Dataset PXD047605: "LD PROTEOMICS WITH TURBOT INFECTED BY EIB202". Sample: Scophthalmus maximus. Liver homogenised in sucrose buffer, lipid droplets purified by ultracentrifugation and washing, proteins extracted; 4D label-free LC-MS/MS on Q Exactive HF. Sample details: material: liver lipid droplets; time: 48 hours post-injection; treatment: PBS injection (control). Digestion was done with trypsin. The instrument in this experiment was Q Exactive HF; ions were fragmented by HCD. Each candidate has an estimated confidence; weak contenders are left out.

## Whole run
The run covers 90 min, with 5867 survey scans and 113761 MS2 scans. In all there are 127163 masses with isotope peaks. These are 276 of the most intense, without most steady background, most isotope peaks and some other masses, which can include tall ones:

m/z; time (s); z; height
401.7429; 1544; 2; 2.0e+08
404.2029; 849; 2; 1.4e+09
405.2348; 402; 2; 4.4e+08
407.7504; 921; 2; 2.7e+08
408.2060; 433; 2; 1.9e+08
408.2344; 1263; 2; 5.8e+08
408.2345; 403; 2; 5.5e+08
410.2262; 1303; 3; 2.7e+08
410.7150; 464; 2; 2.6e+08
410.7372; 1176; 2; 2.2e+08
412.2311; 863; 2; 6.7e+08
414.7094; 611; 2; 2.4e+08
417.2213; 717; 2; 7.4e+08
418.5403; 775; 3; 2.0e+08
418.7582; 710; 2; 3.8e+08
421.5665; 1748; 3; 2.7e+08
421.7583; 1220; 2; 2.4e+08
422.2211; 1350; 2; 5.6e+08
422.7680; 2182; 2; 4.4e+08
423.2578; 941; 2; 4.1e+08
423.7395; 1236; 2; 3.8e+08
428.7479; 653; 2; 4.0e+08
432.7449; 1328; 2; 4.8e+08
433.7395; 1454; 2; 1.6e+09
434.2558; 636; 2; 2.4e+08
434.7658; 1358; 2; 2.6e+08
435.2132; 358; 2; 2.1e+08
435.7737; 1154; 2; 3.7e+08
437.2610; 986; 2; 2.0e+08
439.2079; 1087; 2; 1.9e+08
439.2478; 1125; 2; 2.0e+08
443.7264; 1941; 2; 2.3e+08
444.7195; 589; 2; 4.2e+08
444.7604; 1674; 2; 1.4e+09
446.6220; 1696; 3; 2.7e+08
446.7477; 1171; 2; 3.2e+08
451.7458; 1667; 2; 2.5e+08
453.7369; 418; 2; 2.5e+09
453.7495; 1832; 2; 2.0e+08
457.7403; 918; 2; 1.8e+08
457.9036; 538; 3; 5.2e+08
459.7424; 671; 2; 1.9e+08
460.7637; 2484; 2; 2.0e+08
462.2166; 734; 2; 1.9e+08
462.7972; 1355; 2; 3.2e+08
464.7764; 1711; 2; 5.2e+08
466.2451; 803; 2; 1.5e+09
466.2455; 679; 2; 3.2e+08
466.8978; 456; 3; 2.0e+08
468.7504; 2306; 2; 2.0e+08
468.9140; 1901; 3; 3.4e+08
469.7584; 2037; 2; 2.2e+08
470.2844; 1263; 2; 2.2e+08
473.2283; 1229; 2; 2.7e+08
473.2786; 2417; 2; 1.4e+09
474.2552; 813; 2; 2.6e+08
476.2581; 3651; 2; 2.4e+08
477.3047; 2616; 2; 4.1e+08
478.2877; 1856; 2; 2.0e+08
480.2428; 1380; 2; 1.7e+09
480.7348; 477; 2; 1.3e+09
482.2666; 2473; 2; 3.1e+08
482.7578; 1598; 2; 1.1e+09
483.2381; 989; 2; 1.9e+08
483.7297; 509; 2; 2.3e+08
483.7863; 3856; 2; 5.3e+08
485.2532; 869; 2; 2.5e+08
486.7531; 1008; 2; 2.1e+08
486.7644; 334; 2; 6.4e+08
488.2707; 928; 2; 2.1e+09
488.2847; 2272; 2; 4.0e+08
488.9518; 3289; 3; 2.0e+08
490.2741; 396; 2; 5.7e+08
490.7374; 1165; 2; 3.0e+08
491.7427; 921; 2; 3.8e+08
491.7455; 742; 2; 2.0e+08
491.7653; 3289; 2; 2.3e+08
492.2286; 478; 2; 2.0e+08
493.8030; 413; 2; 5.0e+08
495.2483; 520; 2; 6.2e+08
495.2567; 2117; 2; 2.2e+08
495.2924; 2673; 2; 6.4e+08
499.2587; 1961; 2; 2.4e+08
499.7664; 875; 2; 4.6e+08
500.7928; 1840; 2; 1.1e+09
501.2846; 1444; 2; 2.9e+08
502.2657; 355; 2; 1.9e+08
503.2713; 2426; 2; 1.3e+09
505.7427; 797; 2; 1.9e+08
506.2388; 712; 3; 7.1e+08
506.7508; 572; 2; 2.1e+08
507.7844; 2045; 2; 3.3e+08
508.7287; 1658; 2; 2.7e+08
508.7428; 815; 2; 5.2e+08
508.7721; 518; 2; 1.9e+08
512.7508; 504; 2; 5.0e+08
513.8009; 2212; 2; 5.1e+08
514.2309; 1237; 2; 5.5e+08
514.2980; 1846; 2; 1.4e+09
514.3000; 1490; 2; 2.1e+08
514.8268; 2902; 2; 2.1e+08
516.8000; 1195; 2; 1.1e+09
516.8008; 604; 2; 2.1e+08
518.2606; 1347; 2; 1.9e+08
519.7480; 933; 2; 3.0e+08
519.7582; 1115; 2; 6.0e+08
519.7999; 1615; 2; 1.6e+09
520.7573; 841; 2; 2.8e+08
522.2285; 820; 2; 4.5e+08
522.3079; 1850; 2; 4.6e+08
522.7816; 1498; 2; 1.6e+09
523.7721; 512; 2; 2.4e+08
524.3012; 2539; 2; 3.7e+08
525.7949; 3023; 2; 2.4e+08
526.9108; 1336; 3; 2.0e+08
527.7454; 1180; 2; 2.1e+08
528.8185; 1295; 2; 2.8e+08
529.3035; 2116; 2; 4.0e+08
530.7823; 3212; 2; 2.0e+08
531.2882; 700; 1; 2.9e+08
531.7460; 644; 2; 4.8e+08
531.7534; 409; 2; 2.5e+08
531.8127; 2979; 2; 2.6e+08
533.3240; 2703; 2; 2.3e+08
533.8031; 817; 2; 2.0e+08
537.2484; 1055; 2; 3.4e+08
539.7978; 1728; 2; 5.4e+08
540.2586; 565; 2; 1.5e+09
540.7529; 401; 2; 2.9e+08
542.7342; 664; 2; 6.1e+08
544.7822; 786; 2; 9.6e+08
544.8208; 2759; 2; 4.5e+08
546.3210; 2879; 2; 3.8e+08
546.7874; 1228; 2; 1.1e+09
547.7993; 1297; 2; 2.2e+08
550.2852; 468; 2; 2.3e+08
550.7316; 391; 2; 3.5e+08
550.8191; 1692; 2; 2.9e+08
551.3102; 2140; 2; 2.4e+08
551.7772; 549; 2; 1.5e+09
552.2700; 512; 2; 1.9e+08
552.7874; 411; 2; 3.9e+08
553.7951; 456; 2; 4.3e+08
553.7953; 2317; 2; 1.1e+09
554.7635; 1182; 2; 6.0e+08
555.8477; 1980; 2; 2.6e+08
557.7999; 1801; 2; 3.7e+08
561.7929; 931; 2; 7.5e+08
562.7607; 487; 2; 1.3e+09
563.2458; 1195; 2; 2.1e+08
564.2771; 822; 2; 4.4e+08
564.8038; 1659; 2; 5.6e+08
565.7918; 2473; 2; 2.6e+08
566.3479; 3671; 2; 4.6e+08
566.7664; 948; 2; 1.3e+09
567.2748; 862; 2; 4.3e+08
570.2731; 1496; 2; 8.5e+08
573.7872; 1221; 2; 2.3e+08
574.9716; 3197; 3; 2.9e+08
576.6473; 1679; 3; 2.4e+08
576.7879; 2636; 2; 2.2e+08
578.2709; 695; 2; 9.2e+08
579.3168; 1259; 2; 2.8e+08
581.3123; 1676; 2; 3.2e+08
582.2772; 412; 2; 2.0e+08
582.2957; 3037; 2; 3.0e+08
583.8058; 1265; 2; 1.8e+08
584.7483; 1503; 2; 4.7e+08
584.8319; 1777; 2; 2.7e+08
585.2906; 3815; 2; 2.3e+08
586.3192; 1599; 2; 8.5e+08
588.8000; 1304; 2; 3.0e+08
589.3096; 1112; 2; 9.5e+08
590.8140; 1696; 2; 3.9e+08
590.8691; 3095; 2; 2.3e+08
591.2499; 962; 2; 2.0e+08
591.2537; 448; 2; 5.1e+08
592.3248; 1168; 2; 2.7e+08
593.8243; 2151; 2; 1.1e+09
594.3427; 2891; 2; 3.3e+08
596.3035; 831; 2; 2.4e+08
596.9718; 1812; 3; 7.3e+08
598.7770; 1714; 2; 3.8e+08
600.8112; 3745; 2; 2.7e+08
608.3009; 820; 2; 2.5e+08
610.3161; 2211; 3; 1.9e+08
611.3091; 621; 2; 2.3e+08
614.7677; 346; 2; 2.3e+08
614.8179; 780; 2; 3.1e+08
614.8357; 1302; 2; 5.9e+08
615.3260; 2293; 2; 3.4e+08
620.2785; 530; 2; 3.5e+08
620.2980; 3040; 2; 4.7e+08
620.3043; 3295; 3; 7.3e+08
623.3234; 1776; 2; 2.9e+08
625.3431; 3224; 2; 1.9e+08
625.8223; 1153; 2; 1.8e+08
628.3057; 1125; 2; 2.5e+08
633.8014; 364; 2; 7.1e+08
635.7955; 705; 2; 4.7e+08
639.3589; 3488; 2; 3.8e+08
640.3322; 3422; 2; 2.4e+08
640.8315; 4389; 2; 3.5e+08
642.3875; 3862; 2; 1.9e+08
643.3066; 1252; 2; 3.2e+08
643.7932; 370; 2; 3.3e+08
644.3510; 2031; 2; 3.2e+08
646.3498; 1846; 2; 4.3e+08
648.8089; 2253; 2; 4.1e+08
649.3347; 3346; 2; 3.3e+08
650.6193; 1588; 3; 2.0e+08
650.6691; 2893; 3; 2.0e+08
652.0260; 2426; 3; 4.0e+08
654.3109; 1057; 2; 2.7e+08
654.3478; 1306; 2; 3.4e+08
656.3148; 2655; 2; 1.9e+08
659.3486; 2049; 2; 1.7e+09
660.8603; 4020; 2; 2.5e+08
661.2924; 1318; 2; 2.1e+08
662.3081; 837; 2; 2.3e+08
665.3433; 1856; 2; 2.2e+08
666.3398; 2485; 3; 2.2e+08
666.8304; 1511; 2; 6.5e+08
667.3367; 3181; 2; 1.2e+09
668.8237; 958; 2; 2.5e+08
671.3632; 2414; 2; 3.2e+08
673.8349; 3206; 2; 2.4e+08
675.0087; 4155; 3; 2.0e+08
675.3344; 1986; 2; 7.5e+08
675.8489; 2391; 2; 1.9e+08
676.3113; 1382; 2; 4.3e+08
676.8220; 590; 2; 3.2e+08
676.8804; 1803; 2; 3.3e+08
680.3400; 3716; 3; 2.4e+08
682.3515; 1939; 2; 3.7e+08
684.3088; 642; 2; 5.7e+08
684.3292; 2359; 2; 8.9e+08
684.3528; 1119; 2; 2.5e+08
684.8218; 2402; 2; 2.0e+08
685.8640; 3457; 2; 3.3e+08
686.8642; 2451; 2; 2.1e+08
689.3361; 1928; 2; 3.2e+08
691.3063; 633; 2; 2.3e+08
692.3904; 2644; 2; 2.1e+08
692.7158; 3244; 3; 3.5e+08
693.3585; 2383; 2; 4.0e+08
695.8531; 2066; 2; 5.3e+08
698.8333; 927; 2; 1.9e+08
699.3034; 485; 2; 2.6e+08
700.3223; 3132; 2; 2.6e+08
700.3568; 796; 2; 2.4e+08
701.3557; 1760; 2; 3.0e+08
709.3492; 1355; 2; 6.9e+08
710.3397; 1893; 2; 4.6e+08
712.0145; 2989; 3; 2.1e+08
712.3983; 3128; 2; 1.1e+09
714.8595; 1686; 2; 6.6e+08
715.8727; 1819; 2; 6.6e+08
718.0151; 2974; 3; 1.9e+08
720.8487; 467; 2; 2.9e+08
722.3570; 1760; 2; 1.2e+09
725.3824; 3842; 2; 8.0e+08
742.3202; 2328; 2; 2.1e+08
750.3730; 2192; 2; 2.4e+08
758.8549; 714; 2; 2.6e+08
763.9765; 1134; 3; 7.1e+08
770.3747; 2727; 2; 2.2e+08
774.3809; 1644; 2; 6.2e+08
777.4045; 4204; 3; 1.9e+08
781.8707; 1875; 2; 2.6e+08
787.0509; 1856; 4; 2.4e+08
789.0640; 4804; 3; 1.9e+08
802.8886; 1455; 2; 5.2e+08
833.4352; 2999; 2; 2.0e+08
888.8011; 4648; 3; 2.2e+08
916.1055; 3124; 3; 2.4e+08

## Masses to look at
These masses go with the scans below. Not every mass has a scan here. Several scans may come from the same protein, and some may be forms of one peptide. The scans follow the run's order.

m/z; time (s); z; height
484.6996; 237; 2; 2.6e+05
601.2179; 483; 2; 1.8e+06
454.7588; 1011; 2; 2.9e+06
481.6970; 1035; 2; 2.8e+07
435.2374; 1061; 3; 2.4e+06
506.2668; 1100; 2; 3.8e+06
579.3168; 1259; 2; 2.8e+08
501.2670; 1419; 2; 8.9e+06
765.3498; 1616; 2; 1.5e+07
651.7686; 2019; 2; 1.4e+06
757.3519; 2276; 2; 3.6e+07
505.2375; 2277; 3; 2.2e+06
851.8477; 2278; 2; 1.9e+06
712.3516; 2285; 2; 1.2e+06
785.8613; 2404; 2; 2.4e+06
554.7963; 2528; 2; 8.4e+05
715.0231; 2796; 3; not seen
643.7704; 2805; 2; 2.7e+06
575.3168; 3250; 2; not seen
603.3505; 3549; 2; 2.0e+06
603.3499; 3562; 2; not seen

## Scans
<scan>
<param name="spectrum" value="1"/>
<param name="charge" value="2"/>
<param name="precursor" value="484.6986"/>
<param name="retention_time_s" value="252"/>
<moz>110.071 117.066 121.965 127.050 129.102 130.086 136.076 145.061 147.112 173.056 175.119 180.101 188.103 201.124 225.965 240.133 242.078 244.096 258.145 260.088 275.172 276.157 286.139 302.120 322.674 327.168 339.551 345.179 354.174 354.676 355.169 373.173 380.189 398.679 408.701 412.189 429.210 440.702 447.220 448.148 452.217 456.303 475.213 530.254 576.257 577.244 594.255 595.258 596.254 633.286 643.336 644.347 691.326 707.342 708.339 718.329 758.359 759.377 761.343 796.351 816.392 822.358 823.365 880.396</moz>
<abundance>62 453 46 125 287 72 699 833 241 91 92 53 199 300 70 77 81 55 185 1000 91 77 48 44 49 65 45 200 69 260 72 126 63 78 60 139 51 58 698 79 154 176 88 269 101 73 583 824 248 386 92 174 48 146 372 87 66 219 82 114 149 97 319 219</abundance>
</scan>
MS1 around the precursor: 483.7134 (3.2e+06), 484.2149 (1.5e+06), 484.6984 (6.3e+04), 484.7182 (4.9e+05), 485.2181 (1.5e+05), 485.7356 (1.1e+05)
Fragment matches:
| m/z | ion |
|---|---|
| 147.112 | y1 |
| 275.172 | y2 |
| 447.220 | y4 |
| 576.257 | y5 |
| 633.286 | y6 |
| 796.351 | y7 |
| 398.679 | y7^2 |
| 173.056 | b2 |
| 129.102 | y1-H2O |
| 130.086 | y1-NH3 |
| 258.145 | y2-NH3 |
| 373.173 | y3-NH3 |
| 429.210 | y4-H2O |
| 145.061 | a2 |
| 244.096 | internal-GEG |
| 136.076 | imm. Y |
Top hit: GDYGEGDQK
Assignment confidence: highly likely

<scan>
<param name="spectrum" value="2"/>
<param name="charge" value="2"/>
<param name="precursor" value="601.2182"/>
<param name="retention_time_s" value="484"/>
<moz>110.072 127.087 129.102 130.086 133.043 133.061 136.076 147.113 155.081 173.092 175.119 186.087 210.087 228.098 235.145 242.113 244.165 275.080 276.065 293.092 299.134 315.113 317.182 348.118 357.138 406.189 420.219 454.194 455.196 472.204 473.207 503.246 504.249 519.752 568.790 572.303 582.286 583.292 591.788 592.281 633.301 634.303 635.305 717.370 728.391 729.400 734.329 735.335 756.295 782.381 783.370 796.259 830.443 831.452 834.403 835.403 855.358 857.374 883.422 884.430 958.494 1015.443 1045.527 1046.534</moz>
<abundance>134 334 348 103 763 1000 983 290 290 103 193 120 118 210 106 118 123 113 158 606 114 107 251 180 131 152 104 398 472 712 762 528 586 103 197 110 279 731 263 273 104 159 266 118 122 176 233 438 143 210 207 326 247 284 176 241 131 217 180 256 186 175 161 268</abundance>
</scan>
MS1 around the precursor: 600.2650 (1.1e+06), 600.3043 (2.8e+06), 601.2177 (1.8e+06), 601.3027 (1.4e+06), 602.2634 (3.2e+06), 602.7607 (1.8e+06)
Fragment matches:
| m/z | ion |
|---|---|
| 133.061 | y1 |
| 293.092 | y2 |
| 173.092 | b2 |
| 796.259 | b7 |
| 275.080 | y2-H2O |
| 276.065 | y2-NH3 |
| 155.081 | b2-H2O |
| 315.113 | b3-H2O |
| 133.043 | imm. C(cam) |
Top hit: ATC(+57.02)C(+57.02)STDLC(+57.02)N
Assignment confidence: more likely than not

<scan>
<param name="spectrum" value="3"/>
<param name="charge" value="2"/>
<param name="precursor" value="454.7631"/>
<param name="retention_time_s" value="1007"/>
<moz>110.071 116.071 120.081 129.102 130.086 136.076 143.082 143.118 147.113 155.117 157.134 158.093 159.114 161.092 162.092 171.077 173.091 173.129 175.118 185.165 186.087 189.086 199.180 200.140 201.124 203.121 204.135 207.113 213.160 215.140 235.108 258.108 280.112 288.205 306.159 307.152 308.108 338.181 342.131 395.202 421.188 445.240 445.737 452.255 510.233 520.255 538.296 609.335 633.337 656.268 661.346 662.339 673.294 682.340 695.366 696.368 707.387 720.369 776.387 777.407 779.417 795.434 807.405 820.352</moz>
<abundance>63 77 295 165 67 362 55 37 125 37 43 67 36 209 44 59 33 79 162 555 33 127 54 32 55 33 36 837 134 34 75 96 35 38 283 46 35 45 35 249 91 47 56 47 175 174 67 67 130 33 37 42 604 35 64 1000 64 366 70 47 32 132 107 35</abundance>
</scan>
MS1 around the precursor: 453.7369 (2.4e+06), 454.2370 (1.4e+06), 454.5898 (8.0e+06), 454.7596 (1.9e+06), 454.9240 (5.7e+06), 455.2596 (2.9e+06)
Fragment matches:
| m/z | ion |
|---|---|
| 175.118 | y1 |
| 288.205 | y2 |
| 538.296 | y4 |
| 609.335 | y5 |
| 696.368 | y6 |
| 795.434 | y7 |
| 213.160 | b2 |
| 158.093 | y1-NH3 |
| 185.165 | a2 |
| 136.076 | imm. Y |
Top hit: IVSASYIR
Assignment confidence: highly likely

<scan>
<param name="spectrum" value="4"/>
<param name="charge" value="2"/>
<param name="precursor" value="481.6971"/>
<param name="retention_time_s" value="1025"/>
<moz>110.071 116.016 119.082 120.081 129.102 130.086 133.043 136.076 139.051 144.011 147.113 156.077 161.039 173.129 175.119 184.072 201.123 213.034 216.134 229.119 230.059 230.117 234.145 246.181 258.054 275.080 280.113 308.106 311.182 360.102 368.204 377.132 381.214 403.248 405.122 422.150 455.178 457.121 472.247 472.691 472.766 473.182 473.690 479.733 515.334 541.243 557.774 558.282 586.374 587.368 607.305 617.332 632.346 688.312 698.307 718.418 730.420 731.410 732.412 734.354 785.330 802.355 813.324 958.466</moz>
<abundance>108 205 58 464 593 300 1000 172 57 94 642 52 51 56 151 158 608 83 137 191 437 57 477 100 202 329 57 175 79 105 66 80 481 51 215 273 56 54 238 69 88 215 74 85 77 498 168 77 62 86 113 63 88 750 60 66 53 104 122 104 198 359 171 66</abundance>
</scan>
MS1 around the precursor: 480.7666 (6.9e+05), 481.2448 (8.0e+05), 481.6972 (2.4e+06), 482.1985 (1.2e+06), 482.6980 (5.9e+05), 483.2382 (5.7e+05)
Fragment matches:
| m/z | ion |
|---|---|
| 147.113 | y1 |
| 234.145 | y2 |
| 381.214 | y3 |
| 541.243 | y4 |
| 688.312 | y5 |
| 802.355 | y6 |
| 275.080 | b2 |
| 422.150 | b3 |
| 129.102 | y1-H2O |
| 130.086 | y1-NH3 |
| 216.134 | y2-H2O |
| 785.330 | y6-NH3 |
| 258.054 | b2-NH3 |
| 405.122 | b3-NH3 |
| 133.043 | a1 |
| 472.691 | p-H2O^2 |
| 473.182 | p-NH3^2 |
| 280.113 | internal-FC(+57.02)-CO |
| 308.106 | internal-FC(+57.02) |
| 455.178 | internal-FC(+57.02)F |
| 120.081 | imm. F |
Top hit: C(+57.02)NFC(+57.02)FSK
Assignment confidence: almost certain

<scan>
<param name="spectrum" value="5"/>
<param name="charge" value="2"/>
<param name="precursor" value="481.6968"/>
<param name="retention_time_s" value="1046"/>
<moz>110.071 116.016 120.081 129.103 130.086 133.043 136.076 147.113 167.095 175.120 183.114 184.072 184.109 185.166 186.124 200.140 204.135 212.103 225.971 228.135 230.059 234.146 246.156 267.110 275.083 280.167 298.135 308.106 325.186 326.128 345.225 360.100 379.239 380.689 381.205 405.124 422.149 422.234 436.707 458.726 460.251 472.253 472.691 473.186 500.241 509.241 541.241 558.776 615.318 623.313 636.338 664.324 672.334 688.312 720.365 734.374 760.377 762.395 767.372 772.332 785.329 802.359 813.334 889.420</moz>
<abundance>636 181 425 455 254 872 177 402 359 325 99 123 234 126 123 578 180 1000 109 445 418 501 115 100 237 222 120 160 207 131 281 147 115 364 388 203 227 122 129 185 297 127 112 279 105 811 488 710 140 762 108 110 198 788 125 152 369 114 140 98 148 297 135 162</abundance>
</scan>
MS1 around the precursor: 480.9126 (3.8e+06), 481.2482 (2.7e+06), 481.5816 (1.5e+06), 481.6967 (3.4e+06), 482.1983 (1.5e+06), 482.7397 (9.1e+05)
The same precursor as scan 4 and at about the same time. The peaks in common include that scan's b2, b3, y1, y2, y4, y5 and y6.
Fragment matches:
| m/z | ion |
|---|---|
| 147.113 | y1 |
| 234.146 | y2 |
| 541.241 | y4 |
| 688.312 | y5 |
| 802.359 | y6 |
| 275.083 | b2 |
| 422.149 | b3 |
| 129.103 | y1-H2O |
| 130.086 | y1-NH3 |
| 785.329 | y6-NH3 |
| 405.124 | b3-NH3 |
| 133.043 | a1 |
| 472.691 | p-H2O^2 |
| 473.186 | p-NH3^2 |
| 120.081 | imm. F |
Top hit: C(+57.02)NFC(+57.02)FSK
Assignment confidence: almost certain

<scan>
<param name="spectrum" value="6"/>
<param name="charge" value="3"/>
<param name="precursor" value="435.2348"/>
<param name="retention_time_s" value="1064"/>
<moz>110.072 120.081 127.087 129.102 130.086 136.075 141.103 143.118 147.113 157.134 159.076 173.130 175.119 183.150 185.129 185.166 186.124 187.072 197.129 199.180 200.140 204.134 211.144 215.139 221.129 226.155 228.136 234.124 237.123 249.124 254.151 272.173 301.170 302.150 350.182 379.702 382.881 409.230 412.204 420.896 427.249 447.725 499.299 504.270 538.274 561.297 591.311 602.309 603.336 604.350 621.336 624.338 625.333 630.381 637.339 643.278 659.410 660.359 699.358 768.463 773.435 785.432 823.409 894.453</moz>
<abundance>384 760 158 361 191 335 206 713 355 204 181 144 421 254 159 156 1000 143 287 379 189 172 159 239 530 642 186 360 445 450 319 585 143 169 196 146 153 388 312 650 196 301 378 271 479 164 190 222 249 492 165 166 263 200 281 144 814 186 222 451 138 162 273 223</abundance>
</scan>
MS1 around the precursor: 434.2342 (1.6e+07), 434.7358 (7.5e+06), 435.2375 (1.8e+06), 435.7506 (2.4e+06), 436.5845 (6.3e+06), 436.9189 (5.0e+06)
Fragment matches:
| m/z | ion |
|---|---|
| 147.113 | y1 |
| 186.124 | b2 |
| 499.299 | b5 |
| 129.102 | y1-H2O |
| 130.086 | y1-NH3 |
Top hit: KGKGQTSPAQSSK
Assignment confidence: less likely

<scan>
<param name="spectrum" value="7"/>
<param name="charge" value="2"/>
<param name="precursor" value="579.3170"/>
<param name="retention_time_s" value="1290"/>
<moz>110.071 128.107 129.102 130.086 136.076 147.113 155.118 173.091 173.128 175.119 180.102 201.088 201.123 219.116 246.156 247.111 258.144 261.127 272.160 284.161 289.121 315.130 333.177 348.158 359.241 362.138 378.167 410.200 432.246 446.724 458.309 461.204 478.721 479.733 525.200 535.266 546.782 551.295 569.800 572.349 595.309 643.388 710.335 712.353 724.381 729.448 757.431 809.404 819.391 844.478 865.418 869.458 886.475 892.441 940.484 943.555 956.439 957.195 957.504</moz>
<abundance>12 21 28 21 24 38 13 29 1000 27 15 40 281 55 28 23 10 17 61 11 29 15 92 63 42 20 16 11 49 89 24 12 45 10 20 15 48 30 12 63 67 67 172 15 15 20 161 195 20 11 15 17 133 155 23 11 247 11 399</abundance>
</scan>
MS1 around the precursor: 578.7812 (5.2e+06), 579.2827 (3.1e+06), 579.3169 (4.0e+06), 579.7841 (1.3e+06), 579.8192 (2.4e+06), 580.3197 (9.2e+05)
Fragment matches: none made
Top hit: unidentified
Seems to contain ions of: SIM(+15.99)VDYVGEK, 2+, precursor 578.78. Ions: y1 147.113, b2 201.123, y3 333.177, b3 348.158, y4 432.246, y5 595.309, y6 710.335, y7 809.404, y8 956.439

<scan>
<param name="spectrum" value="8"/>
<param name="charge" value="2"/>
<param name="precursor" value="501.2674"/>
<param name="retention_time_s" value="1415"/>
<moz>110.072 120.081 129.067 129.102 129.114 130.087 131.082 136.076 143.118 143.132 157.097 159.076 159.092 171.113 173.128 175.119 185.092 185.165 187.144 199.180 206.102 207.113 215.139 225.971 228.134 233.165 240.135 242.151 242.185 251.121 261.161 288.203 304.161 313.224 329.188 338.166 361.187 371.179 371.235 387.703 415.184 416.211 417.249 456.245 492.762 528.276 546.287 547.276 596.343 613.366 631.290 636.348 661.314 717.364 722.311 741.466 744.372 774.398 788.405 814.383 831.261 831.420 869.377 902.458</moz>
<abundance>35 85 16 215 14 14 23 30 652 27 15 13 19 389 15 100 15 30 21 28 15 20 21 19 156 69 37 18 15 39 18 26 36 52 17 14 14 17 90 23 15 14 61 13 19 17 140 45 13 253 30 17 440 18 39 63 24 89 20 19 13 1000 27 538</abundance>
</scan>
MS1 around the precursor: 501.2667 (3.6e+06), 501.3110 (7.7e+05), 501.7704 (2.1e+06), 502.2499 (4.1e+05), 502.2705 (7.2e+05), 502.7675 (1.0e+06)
Fragment matches:
| m/z | ion |
|---|---|
| 175.119 | y1 |
| 304.161 | y2 |
| 417.249 | y3 |
| 546.287 | y4 |
| 661.314 | y5 |
| 774.398 | y6 |
| 387.703 | y6^2 |
| 831.420 | y7 |
| 416.211 | y7^2 |
| 902.458 | y8 |
| 171.113 | b2 |
| 228.134 | b3 |
| 456.245 | b5 |
| 528.276 | y4-H2O |
| 143.118 | a2 |
| 129.067 | internal-AG |
| 242.151 | internal-AGL |
| 415.184 | internal-GLDE |
| 129.114 | imm. R |
Top hit: VAGLDEIER
Assignment confidence: almost certain

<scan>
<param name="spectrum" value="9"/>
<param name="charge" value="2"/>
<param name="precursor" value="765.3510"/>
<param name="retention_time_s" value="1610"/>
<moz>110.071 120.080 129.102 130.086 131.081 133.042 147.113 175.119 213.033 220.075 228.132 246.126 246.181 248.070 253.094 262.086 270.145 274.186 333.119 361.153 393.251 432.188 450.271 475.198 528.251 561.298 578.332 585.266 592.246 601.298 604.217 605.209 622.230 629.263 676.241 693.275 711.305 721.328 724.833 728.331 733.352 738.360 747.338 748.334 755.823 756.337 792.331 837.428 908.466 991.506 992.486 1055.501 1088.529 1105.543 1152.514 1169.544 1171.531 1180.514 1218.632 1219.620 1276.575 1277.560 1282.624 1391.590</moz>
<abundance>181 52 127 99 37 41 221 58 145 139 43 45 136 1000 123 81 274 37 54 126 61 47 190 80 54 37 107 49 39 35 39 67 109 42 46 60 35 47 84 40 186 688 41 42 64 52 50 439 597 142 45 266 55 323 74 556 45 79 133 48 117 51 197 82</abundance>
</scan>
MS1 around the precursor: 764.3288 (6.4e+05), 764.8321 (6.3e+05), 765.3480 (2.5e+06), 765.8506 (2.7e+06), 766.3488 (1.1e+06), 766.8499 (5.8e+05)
Fragment matches:
| m/z | ion |
|---|---|
| 147.113 | y1 |
| 246.181 | y2 |
| 393.251 | y3 |
| 450.271 | y4 |
| 578.332 | y5 |
| 738.360 | y6 |
| 837.428 | y7 |
| 908.466 | y8 |
| 1055.501 | y9 |
| 528.251 | y9^2 |
| 1169.544 | y10 |
| 1282.624 | y11 |
| 248.070 | b2 |
| 361.153 | b3 |
| 475.198 | b4 |
| 622.230 | b5 |
| 693.275 | b6 |
| 792.331 | b7 |
| 129.102 | y1-H2O |
| 130.086 | y1-NH3 |
| 561.298 | y5-NH3 |
| 721.328 | y6-NH3 |
| 991.506 | y9-CH4SO |
| 1105.543 | y10-CH4SO |
| 1152.514 | y10-NH3 |
| 1218.632 | y11-CH4SO |
| 604.217 | b5-H2O |
| 605.209 | b5-NH3 |
| 676.241 | b6-NH3 |
| 220.075 | a2 |
| 733.352 | p-CH4SO^2 |
| 756.337 | p-H2O^2 |
| 228.132 | internal-IN |
| 262.086 | internal-NM(+15.99) |
| 432.188 | internal-NM(+15.99)AV |
| 120.080 | imm. F |
| 133.042 | imm. C(cam) |
Top hit: SC(+57.02)INM(+15.99)AVC(+57.02)QGFVK
Assignment confidence: almost certain

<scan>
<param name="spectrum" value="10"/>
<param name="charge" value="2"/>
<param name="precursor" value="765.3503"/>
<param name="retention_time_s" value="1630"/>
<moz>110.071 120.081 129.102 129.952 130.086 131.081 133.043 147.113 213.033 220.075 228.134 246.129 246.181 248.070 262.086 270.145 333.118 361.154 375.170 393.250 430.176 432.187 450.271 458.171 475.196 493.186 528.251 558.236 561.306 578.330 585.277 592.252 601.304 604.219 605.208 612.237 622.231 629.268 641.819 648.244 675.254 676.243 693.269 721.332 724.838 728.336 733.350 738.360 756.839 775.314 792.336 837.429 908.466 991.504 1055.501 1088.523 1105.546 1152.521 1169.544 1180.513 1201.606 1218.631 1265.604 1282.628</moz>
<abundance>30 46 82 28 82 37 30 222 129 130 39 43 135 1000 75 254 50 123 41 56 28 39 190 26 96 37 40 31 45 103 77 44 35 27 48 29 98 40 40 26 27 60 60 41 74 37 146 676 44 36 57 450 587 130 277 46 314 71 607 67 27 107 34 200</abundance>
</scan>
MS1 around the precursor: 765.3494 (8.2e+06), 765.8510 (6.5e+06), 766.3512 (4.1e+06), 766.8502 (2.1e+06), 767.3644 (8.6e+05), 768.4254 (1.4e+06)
Same precursor as scan 9 and at about the same time. Recurring here: scan 9's y5, y6, y7, y8, y9, y9^2, y10 and y11.
Fragment matches:
| m/z | ion |
|---|---|
| 147.113 | y1 |
| 246.181 | y2 |
| 393.250 | y3 |
| 450.271 | y4 |
| 578.330 | y5 |
| 738.360 | y6 |
| 837.429 | y7 |
| 908.466 | y8 |
| 1055.501 | y9 |
| 528.251 | y9^2 |
| 1169.544 | y10 |
| 585.277 | y10^2 |
| 1282.628 | y11 |
| 641.819 | y11^2 |
| 248.070 | b2 |
| 361.154 | b3 |
| 475.196 | b4 |
| 622.231 | b5 |
| 693.269 | b6 |
| 792.336 | b7 |
| 129.102 | y1-H2O |
| 130.086 | y1-NH3 |
| 561.306 | y5-NH3 |
| 721.332 | y6-NH3 |
| 991.504 | y9-CH4SO |
| 1105.546 | y10-CH4SO |
| 1152.521 | y10-NH3 |
| 1218.631 | y11-CH4SO |
| 1265.604 | y11-NH3 |
| 458.171 | b4-NH3 |
| 558.236 | b5-CH4SO |
| 604.219 | b5-H2O |
| 605.208 | b5-NH3 |
| 629.268 | b6-CH4SO |
| 675.254 | b6-H2O |
| 676.243 | b6-NH3 |
| 728.336 | b7-CH4SO |
| 775.314 | b7-NH3 |
| 220.075 | a2 |
| 733.350 | p-CH4SO^2 |
| 756.839 | p-NH3^2 |
| 228.134 | internal-IN |
| 262.086 | internal-NM(+15.99) |
| 375.170 | internal-INM(+15.99) |
| 493.186 | internal-C(+57.02)QGF |
| 120.081 | imm. F |
| 133.043 | imm. C(cam) |
Top hit: SC(+57.02)INM(+15.99)AVC(+57.02)QGFVK
Assignment confidence: almost certain

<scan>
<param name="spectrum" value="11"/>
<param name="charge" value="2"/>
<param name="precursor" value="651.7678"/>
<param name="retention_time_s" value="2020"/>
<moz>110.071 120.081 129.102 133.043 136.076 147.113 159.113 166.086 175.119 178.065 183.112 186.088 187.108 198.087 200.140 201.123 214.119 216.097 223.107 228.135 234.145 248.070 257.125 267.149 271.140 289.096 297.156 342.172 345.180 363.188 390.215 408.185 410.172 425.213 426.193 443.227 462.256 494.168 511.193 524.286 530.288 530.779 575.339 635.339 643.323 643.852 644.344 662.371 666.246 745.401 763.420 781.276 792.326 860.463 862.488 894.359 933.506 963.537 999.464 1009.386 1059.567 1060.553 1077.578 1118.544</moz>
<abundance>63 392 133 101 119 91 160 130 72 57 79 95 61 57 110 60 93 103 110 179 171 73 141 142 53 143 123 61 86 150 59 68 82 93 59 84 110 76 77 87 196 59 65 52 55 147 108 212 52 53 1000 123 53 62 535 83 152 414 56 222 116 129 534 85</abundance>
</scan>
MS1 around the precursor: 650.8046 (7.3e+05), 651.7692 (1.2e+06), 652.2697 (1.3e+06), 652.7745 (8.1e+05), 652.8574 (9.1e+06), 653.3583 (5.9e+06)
Compared with scan 10, the neutral mass is about 227.16 Da lighter. The peaks in common include scan 10's b2. Moved by the same mass: that scan's y3 to 166.086 (y1 here), y4 to 223.107 (y2 here), y6 to 511.193 (y4 here).
Fragment matches:
| m/z | ion |
|---|---|
| 166.086 | y1 |
| 223.107 | y2 |
| 511.193 | y4 |
| 248.070 | b2 |
| 494.168 | y4-NH3 |
| 120.081 | imm. F |
| 133.043 | imm. C(cam) |
Top hit: SC(+57.02)INM(+15.99)AVC(+57.02)QGF
Assignment confidence: more likely than not

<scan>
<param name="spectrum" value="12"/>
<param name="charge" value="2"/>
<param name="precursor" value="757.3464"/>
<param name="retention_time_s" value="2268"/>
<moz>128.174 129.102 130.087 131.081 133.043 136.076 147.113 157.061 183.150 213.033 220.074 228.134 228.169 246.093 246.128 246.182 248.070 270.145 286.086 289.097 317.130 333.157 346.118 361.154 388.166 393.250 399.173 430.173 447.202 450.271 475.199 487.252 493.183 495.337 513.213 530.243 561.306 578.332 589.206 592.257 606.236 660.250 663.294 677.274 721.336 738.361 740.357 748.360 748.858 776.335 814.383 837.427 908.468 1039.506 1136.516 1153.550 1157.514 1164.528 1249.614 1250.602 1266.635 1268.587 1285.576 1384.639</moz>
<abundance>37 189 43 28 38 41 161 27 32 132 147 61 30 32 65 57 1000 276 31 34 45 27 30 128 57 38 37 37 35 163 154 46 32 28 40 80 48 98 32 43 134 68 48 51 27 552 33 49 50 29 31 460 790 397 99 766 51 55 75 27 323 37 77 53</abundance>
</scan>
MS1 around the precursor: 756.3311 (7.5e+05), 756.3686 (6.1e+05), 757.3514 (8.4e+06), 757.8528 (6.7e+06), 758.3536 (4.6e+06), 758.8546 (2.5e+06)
Relative to scan 10, the neutral mass is about 16.01 Da lighter. The peaks in common include that scan's y1, y2, y3, y4, y5, y6, y7 and y8. Shifted by that mass: scan 10's b5 to 606.236, b6 to 677.274, y9 to 1039.506, y10 to 1153.550, y11 to 1266.635.
Fragment matches:
| m/z | ion |
|---|---|
| 147.113 | y1 |
| 246.182 | y2 |
| 393.250 | y3 |
| 450.271 | y4 |
| 578.332 | y5 |
| 738.361 | y6 |
| 837.427 | y7 |
| 908.468 | y8 |
| 1039.506 | y9 |
| 1153.550 | y10 |
| 1266.635 | y11 |
| 248.070 | b2 |
| 361.154 | b3 |
| 475.199 | b4 |
| 606.236 | b5 |
| 677.274 | b6 |
| 129.102 | y1-H2O |
| 130.087 | y1-NH3 |
| 228.169 | y2-H2O |
| 561.306 | y5-NH3 |
| 721.336 | y6-NH3 |
| 1136.516 | y10-NH3 |
| 1249.614 | y11-NH3 |
| 589.206 | b5-NH3 |
| 660.250 | b6-NH3 |
| 220.074 | a2 |
| 333.157 | a3 |
| 447.202 | a4 |
| 228.134 | internal-IN |
| 289.097 | internal-C(+57.02)Q |
| 317.130 | internal-NMA |
| 346.118 | internal-C(+57.02)QG |
| 388.166 | internal-C(+57.02)IN |
| 493.183 | internal-C(+57.02)QGF |
| 133.043 | imm. C(cam) |
Top hit: SC(+57.02)INMAVC(+57.02)QGFVK
Assignment confidence: highly likely

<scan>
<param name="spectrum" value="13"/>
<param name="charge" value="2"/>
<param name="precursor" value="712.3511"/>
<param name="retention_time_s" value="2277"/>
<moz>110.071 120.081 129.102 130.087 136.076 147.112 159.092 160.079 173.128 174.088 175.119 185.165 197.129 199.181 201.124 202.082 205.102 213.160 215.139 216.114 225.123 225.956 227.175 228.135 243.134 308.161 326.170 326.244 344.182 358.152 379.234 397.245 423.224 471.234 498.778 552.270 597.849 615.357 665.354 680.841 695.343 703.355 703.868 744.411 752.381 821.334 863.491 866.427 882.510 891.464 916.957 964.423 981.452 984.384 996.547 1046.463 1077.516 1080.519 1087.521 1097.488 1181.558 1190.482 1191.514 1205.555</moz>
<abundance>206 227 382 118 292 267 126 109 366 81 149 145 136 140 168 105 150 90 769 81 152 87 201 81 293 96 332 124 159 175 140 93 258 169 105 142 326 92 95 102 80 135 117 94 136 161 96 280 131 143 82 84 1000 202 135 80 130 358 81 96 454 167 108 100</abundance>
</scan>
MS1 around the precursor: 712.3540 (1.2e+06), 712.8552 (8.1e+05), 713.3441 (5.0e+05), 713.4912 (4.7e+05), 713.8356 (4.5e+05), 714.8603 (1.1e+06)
Fragment matches:
| m/z | ion |
|---|---|
| 147.112 | y1 |
| 423.224 | y3 |
| 552.270 | y4 |
| 665.354 | y5 |
| 752.381 | y6 |
| 866.427 | y7 |
| 981.452 | y8 |
| 1080.519 | y9 |
| 1181.558 | y10 |
| 243.134 | b2 |
| 344.182 | b3 |
| 129.102 | y1-H2O |
| 130.087 | y1-NH3 |
| 964.423 | y8-NH3 |
| 225.123 | b2-H2O |
| 326.170 | b3-H2O |
| 215.139 | a2 |
| 703.355 | p-H2O^2 |
| 173.128 | internal-TV-CO |
| 174.088 | internal-NS-CO |
| 201.124 | internal-TV |
| 202.082 | internal-NS |
| 120.081 | imm. F |
Top hit: ELTVDNSLEFEK
Assignment confidence: almost certain

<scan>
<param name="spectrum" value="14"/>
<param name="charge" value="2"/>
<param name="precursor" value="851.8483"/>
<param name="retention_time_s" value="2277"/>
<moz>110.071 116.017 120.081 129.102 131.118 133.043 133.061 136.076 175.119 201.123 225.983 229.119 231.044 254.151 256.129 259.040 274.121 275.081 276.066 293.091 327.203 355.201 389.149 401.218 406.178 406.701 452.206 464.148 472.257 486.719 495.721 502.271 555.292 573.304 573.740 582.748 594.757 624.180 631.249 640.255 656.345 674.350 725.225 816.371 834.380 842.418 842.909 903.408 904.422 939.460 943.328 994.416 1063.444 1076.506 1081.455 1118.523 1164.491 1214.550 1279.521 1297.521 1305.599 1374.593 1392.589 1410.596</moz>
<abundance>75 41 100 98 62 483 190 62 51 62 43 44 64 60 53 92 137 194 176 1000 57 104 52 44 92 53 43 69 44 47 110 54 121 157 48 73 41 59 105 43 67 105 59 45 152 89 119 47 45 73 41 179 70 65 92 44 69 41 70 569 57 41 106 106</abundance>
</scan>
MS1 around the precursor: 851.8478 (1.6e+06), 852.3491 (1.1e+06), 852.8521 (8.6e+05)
Fragment matches:
| m/z | ion |
|---|---|
| 133.061 | y1 |
| 293.091 | y2 |
| 406.178 | y3 |
| 256.129 | b3 |
| 355.201 | b4 |
| 502.271 | b5 |
| 573.304 | b6 |
| 674.350 | b7 |
| 834.380 | b8 |
| 994.416 | b9 |
| 1081.455 | b10 |
| 1297.521 | b12 |
| 1410.596 | b13 |
| 275.081 | y2-H2O |
| 276.066 | y2-NH3 |
| 389.149 | y3-NH3 |
| 555.292 | b6-H2O |
| 656.345 | b7-H2O |
| 816.371 | b8-H2O |
| 1063.444 | b10-H2O |
| 1164.491 | b11-H2O |
| 1279.521 | b12-H2O |
| 1392.589 | b13-H2O |
| 327.203 | a4 |
| 201.123 | internal-DL-CO |
| 229.119 | internal-DL |
| 254.151 | internal-PGV |
| 274.121 | internal-LC(+57.02) |
| 401.218 | internal-PGVF |
| 464.148 | internal-C(+57.02)STD |
| 472.257 | internal-PGVFA |
| 120.081 | imm. F |
| 133.043 | imm. C(cam) |
Top hit: TPGVFATC(+57.02)C(+57.02)STDLC(+57.02)N
Assignment confidence: almost certain

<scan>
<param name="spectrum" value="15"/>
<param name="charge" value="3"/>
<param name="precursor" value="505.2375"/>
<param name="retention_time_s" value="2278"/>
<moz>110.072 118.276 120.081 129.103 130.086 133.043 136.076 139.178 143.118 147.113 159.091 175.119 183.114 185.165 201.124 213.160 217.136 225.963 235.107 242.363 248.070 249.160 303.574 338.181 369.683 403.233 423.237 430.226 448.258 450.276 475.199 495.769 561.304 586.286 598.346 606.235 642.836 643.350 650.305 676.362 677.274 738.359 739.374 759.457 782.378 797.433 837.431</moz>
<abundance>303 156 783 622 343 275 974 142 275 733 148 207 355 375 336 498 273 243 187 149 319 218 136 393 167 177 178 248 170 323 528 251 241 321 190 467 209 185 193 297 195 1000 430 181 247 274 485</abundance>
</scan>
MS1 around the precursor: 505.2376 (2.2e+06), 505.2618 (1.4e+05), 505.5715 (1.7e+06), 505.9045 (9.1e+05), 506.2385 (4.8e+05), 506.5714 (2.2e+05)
The same neutral mass as scan 12, in a different charge state and at about the same time. The peaks in common include scan 12's b2, b4, b5, b6, y1, y4, y6 and y7.
Fragment matches:
| m/z | ion |
|---|---|
| 147.113 | y1 |
| 450.276 | y4 |
| 738.359 | y6 |
| 369.683 | y6^2 |
| 837.431 | y7 |
| 248.070 | b2 |
| 475.199 | b4 |
| 606.235 | b5 |
| 677.274 | b6 |
| 129.103 | y1-H2O |
| 130.086 | y1-NH3 |
| 561.304 | y5-NH3 |
| 120.081 | imm. F |
| 133.043 | imm. C(cam) |
Top hit: SC(+57.02)INMAVC(+57.02)QGFVK
Assignment confidence: almost certain

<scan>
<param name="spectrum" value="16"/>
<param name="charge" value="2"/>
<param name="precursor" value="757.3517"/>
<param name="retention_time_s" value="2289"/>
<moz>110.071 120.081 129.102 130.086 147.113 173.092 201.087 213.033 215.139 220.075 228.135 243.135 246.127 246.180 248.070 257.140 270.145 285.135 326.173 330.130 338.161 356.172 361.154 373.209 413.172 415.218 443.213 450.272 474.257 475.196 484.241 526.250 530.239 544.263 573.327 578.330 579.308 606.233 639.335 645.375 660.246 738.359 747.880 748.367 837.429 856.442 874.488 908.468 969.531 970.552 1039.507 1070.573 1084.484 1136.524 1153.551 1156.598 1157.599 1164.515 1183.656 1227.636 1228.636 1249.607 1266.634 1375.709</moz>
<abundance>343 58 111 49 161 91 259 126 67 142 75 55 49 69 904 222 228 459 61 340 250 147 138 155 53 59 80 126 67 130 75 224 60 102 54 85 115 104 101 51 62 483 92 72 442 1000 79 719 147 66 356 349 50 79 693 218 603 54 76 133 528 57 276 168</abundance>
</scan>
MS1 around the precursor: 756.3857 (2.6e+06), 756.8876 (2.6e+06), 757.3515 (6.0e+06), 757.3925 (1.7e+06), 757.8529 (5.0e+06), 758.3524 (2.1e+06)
Same neutral mass as scan 15, in a different charge state and at about the same time. Shared peaks include that scan's b2, b4, b5, y1, y4, y6 and y7.
Fragment matches:
| m/z | ion |
|---|---|
| 147.113 | y1 |
| 246.180 | y2 |
| 450.272 | y4 |
| 578.330 | y5 |
| 738.359 | y6 |
| 837.429 | y7 |
| 908.468 | y8 |
| 1039.507 | y9 |
| 1153.551 | y10 |
| 1266.634 | y11 |
| 248.070 | b2 |
| 361.154 | b3 |
| 475.196 | b4 |
| 606.233 | b5 |
| 129.102 | y1-H2O |
| 130.086 | y1-NH3 |
| 1136.524 | y10-NH3 |
| 1249.607 | y11-NH3 |
| 660.246 | b6-NH3 |
| 220.075 | a2 |
| 120.081 | imm. F |
Top hit: SC(+57.02)INMAVC(+57.02)QGFVK
Assignment confidence: almost certain

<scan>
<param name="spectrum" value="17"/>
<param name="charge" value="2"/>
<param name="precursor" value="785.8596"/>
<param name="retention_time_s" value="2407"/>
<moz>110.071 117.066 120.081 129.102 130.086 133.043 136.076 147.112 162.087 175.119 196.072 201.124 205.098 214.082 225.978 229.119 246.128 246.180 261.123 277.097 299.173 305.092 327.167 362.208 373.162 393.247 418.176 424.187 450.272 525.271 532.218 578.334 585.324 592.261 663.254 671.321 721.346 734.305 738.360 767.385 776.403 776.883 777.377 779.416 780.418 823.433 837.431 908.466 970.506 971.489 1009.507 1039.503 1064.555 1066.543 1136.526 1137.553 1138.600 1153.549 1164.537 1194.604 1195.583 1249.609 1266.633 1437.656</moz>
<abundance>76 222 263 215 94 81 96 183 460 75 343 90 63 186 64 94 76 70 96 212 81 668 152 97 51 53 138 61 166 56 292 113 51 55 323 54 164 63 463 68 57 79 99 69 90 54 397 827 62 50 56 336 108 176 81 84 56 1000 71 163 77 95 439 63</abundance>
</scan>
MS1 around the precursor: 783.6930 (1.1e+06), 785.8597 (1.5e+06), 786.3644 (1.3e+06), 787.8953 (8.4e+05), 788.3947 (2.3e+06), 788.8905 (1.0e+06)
Against scan 15, this peptide measures about 57.01 Da heavier. Recurring here: that scan's y1, y4, y6 and y7. Moved by the same mass: that scan's b2 to 305.092, b4 to 532.218, b5 to 663.254, b6 to 734.305.
Fragment matches:
| m/z | ion |
|---|---|
| 147.112 | y1 |
| 246.180 | y2 |
| 393.247 | y3 |
| 450.272 | y4 |
| 578.334 | y5 |
| 738.360 | y6 |
| 837.431 | y7 |
| 908.466 | y8 |
| 1039.503 | y9 |
| 1153.549 | y10 |
| 1266.633 | y11 |
| 305.092 | b2 |
| 418.176 | b3 |
| 532.218 | b4 |
| 663.254 | b5 |
| 734.305 | b6 |
| 129.102 | y1-H2O |
| 130.086 | y1-NH3 |
| 721.346 | y6-NH3 |
| 1136.526 | y10-NH3 |
| 1249.609 | y11-NH3 |
| 117.066 | a1 |
| 277.097 | a2 |
| 205.098 | internal-GF |
| 120.081 | imm. F |
| 133.043 | imm. C(cam) |
Top hit: (+57.02)-SC(+57.02)INMAVC(+57.02)QGFVK
Assignment confidence: highly likely

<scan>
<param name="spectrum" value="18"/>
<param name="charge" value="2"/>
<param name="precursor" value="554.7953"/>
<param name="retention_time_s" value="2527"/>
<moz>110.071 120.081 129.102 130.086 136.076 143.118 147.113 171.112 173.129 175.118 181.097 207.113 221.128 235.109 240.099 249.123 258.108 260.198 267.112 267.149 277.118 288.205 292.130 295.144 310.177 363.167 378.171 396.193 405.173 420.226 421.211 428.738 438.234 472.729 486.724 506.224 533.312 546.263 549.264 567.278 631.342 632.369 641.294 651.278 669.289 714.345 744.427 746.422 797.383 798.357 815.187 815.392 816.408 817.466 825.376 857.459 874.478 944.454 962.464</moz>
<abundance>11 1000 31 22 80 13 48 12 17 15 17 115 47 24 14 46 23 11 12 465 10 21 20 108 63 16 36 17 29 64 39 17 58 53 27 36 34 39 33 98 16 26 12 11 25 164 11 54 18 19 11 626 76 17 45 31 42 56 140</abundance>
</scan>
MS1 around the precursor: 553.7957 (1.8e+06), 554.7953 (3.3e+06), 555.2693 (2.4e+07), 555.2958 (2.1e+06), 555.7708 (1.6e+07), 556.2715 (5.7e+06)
Fragment matches:
| m/z | ion |
|---|---|
| 147.113 | y1 |
| 260.198 | y2 |
| 420.226 | y3 |
| 533.312 | y4 |
| 632.369 | y5 |
| 746.422 | y6 |
| 874.478 | y7 |
| 235.109 | b2 |
| 363.167 | b3 |
| 962.464 | b8 |
| 129.102 | y1-H2O |
| 130.086 | y1-NH3 |
| 857.459 | y7-NH3 |
| 944.454 | b8-H2O |
| 207.113 | a2 |
| 120.081 | imm. F |
Top hit: SFQNVLC(+57.02)LK
Assignment confidence: almost certain
Probably mixed in: FFTFEQYK, 2+, precursor 555.27. Ions: b2 295.144, y2 310.177, b3 396.193, y3 438.234, y4 567.278, y5 714.345, y6 815.392

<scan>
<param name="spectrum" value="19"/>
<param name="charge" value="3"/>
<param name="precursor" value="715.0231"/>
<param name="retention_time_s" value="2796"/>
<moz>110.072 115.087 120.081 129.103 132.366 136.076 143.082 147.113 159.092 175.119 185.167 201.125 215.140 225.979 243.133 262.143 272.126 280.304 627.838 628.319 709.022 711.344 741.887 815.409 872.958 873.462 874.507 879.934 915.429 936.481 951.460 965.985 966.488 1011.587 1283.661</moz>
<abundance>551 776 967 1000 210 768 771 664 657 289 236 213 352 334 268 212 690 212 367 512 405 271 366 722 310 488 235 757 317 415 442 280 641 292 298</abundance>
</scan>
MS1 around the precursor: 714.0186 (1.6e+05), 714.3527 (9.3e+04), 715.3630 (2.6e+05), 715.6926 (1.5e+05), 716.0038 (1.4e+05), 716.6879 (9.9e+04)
Fragment matches:
| m/z | ion |
|---|---|
| 147.113 | y1 |
| 874.507 | y8 |
| 1011.587 | y9 |
| 627.838 | y11^2 |
| 741.887 | y13^2 |
| 815.409 | y14^2 |
| 879.934 | y15^2 |
| 936.481 | y16^2 |
| 143.082 | b2 |
| 272.126 | b3 |
| 129.103 | y1-H2O |
| 115.087 | a2 |
| 709.022 | p-H2O^3 |
| 201.125 | internal-SL |
| 215.140 | internal-TL |
| 243.133 | internal-EL |
| 110.072 | imm. H |
Top hit: AAELEM(+15.99)DINEHSLVVDTLK
Assignment confidence: almost certain

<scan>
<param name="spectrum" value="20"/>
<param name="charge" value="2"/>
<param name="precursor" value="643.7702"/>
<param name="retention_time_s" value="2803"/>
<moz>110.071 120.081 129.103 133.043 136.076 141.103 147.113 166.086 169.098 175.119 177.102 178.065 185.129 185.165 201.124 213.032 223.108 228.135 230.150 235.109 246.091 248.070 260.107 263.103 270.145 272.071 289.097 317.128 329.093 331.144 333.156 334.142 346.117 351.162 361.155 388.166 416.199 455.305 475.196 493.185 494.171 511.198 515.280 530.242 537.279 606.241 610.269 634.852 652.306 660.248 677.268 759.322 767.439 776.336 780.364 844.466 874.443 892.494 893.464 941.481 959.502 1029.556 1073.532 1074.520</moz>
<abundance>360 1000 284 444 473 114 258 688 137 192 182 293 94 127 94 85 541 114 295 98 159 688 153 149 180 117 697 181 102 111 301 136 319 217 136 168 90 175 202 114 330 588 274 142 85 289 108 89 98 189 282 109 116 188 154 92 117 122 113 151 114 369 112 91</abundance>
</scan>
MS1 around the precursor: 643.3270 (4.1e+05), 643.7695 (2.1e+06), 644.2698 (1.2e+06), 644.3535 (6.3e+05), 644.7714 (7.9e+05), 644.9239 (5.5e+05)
Against scan 12, this peptide measures about 227.15 Da lighter. Shared peaks include scan 12's b2, b3, b4, b5 and b6. Shifted by that mass: that scan's y6 to 511.198 (y4 here), y7 to 610.269 (y5 here).
Fragment matches:
| m/z | ion |
|---|---|
| 166.086 | y1 |
| 223.108 | y2 |
| 351.162 | y3 |
| 511.198 | y4 |
| 610.269 | y5 |
| 248.070 | b2 |
| 361.155 | b3 |
| 475.196 | b4 |
| 606.241 | b5 |
| 677.268 | b6 |
| 776.336 | b7 |
| 334.142 | y3-NH3 |
| 493.185 | y4-H2O |
| 494.171 | y4-NH3 |
| 660.248 | b6-NH3 |
| 759.322 | b7-NH3 |
| 333.156 | a3 |
| 228.135 | internal-IN |
| 246.091 | internal-NM |
| 260.107 | internal-VC(+57.02) |
| 289.097 | internal-C(+57.02)Q |
| 317.128 | internal-NMA |
| 331.144 | internal-AVC(+57.02) |
| 346.117 | internal-C(+57.02)QG |
| 388.166 | internal-C(+57.02)IN |
| 416.199 | internal-NMAV |
| 120.081 | imm. F |
| 133.043 | imm. C(cam) |
Top hit: SC(+57.02)INMAVC(+57.02)QGF
Assignment confidence: almost certain

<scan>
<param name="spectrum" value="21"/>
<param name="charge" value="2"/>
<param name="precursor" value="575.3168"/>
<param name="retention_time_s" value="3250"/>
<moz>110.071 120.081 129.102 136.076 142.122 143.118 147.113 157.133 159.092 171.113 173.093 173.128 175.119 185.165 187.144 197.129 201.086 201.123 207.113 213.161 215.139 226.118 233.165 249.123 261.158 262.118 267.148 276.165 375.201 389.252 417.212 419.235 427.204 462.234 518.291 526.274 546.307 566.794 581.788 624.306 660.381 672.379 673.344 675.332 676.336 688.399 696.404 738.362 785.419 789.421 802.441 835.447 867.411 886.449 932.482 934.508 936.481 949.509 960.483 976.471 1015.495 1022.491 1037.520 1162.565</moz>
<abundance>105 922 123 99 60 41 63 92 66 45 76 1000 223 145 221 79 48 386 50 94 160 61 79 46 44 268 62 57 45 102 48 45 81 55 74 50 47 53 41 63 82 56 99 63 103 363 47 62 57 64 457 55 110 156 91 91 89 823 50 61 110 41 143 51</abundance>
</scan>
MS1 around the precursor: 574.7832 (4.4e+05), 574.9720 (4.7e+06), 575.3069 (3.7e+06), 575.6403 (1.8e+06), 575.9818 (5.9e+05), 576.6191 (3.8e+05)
Fragment matches:
| m/z | ion |
|---|---|
| 175.119 | y1 |
| 276.165 | y2 |
| 389.252 | y3 |
| 518.291 | y4 |
| 688.399 | y6 |
| 802.441 | y7 |
| 949.509 | y8 |
| 201.123 | b2 |
| 462.234 | b4 |
| 785.419 | y7-NH3 |
| 932.482 | y8-NH3 |
| 173.128 | a2 |
| 143.118 | internal-LG-CO |
| 171.113 | internal-LG |
| 233.165 | internal-IF-CO |
| 261.158 | internal-IF |
| 262.118 | internal-FN |
| 375.201 | internal-IFN |
| 120.081 | imm. F |
Top hit: SIFNLGEITR
Assignment confidence: almost certain
Probably mixed in: LTAEFFEGGVFVHDR, 3+, precursor 575.29. Ions: b2 215.139, y3 427.204, y4 526.274, y5 673.344, y8 886.449, y9 1015.495, y10 1162.565

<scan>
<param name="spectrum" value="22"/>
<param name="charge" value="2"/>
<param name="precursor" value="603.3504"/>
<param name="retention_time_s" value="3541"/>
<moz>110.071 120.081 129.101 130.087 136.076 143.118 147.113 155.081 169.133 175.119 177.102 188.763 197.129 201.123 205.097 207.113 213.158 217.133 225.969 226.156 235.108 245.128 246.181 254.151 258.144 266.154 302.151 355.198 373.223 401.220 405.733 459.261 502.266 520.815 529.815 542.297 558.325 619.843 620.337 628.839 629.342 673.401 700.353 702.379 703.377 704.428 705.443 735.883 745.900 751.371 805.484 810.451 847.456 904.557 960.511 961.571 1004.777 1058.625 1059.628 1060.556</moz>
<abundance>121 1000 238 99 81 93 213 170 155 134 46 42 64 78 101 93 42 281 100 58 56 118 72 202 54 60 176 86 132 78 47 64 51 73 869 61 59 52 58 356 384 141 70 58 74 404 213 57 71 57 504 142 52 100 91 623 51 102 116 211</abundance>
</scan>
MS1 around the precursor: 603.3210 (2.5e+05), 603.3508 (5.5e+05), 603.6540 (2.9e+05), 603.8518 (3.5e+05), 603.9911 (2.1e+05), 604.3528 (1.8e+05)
Fragment matches:
| m/z | ion |
|---|---|
| 147.113 | y1 |
| 246.181 | y2 |
| 704.428 | y6 |
| 805.484 | y7 |
| 904.557 | y8 |
| 961.571 | y9 |
| 1058.625 | y10 |
| 529.815 | y10^2 |
| 245.128 | b2 |
| 302.151 | b3 |
| 401.220 | b4 |
| 502.266 | b5 |
| 700.353 | b7 |
| 960.511 | b9 |
| 129.101 | y1-H2O |
| 130.087 | y1-NH3 |
| 520.815 | y10-H2O^2 |
| 217.133 | a2 |
| 373.223 | a4 |
| 155.081 | internal-PG |
| 201.123 | internal-VT |
| 213.158 | internal-LV |
| 254.151 | internal-PGV |
| 258.144 | internal-GVT |
| 355.198 | internal-PGVT |
| 459.261 | internal-PTFL |
| 558.325 | internal-PTFLV |
| 120.081 | imm. F |
| 1059.628 | y10+i |
Top hit: FPGVTPTFLVK
Assignment confidence: almost certain

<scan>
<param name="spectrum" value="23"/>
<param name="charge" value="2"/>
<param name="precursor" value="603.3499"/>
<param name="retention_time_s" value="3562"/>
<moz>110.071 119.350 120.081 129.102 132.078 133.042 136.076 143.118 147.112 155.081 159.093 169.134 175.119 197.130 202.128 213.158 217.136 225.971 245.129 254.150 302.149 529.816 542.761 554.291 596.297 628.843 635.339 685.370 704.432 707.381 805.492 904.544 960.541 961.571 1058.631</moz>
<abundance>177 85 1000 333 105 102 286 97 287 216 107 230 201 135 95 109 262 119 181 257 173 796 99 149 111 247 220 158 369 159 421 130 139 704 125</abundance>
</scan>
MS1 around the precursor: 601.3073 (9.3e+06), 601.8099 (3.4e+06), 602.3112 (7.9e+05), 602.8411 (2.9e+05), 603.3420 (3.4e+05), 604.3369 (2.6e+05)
Same precursor as scan 22 and at about the same time. Shared peaks include scan 22's b3, y1, y6, y7, y8, y9, y10 and y10^2.
Fragment matches:
| m/z | ion |
|---|---|
| 147.112 | y1 |
| 704.432 | y6 |
| 805.492 | y7 |
| 904.544 | y8 |
| 961.571 | y9 |
| 1058.631 | y10 |
| 529.816 | y10^2 |
| 245.129 | b2 |
| 302.149 | b3 |
| 129.102 | y1-H2O |
| 217.136 | a2 |
| 155.081 | internal-PG |
| 213.158 | internal-LV |
| 254.150 | internal-PGV |
| 120.081 | imm. F |
Top hit: FPGVTPTFLVK
Assignment confidence: almost certain

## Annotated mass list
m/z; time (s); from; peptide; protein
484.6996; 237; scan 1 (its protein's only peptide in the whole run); GDYGEGDQK; SLC35B1 (rests on one peptide)
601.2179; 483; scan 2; ATC(+57.02)C(+57.02)STDLC(+57.02)N (uncertain); Putative three finger toxin MALT0070C-like (A0A2U9AWH9), if the peptide is right
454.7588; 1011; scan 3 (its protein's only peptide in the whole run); IVSASYIR; O-phosphoseryl-tRNA(Sec) selenium transferase (A0A6A4SCB4) (rests on one peptide)
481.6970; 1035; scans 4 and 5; C(+57.02)NFC(+57.02)FSK; Putative three finger toxin MALT0070C-like (A0A2U9AWH9)
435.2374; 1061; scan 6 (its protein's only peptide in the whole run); KGKGQTSPAQSSK (only a guess); spag17, if the peptide is right (rests on one peptide)
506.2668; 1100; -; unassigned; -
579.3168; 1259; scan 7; unassigned; -
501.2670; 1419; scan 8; VAGLDEIER; Somatostatin receptor type 2 (A0A2U9CL23)
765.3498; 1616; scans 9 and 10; SC(+57.02)INM(+15.99)AVC(+57.02)QGFVK; Putative three finger toxin MALT0070C-like (A0A2U9AWH9)
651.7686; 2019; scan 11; SC(+57.02)INM(+15.99)AVC(+57.02)QGF (uncertain); Putative three finger toxin MALT0070C-like (A0A2U9AWH9), if the peptide is right
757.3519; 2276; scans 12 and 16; SC(+57.02)INMAVC(+57.02)QGFVK; Putative three finger toxin MALT0070C-like (A0A2U9AWH9)
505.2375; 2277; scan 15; SC(+57.02)INMAVC(+57.02)QGFVK; Putative three finger toxin MALT0070C-like (A0A2U9AWH9)
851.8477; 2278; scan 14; TPGVFATC(+57.02)C(+57.02)STDLC(+57.02)N; Putative three finger toxin MALT0070C-like (A0A2U9AWH9)
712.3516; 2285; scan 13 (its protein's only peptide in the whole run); ELTVDNSLEFEK; rsl24d1 (rests on one peptide)
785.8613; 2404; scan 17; (+57.02)-SC(+57.02)INMAVC(+57.02)QGFVK; Putative three finger toxin MALT0070C-like (A0A2U9AWH9)
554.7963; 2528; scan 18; SFQNVLC(+57.02)LK; Somatostatin receptor type 2 (A0A2U9CL23)
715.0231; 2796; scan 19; AAELEM(+15.99)DINEHSLVVDTLK; Prefoldin subunit 2 (A0A2U9B0K6)
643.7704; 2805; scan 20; SC(+57.02)INMAVC(+57.02)QGF; Putative three finger toxin MALT0070C-like (A0A2U9AWH9)
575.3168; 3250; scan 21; SIFNLGEITR; slc22a18
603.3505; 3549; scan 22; FPGVTPTFLVK; slc22a18
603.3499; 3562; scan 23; FPGVTPTFLVK; slc22a18

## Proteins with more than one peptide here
- Scans 4, 5, 9, 10, 12, 14, 15, 16, 17 and 20: 4 peptides of Putative three finger toxin MALT0070C-like (SMAX5B_022707, A0A2U9AWH9). These scans cover residues 22-28 and 63-90 of its 90 residues. Scans 2 and 11 may belong here too.
- Scans 8 and 18: 2 peptides of Somatostatin receptor type 2 (LOC118287884, A0A2U9CL23). These scans cover residues 326-334 and 336-344 of its 381 residues.
- Scans 21, 22 and 23: 2 peptides of Organic cation transporter-like protein 2 (slc22a18, A0A8D3CJW4). These scans cover residues 307-316 and 320-330 of its 507 residues.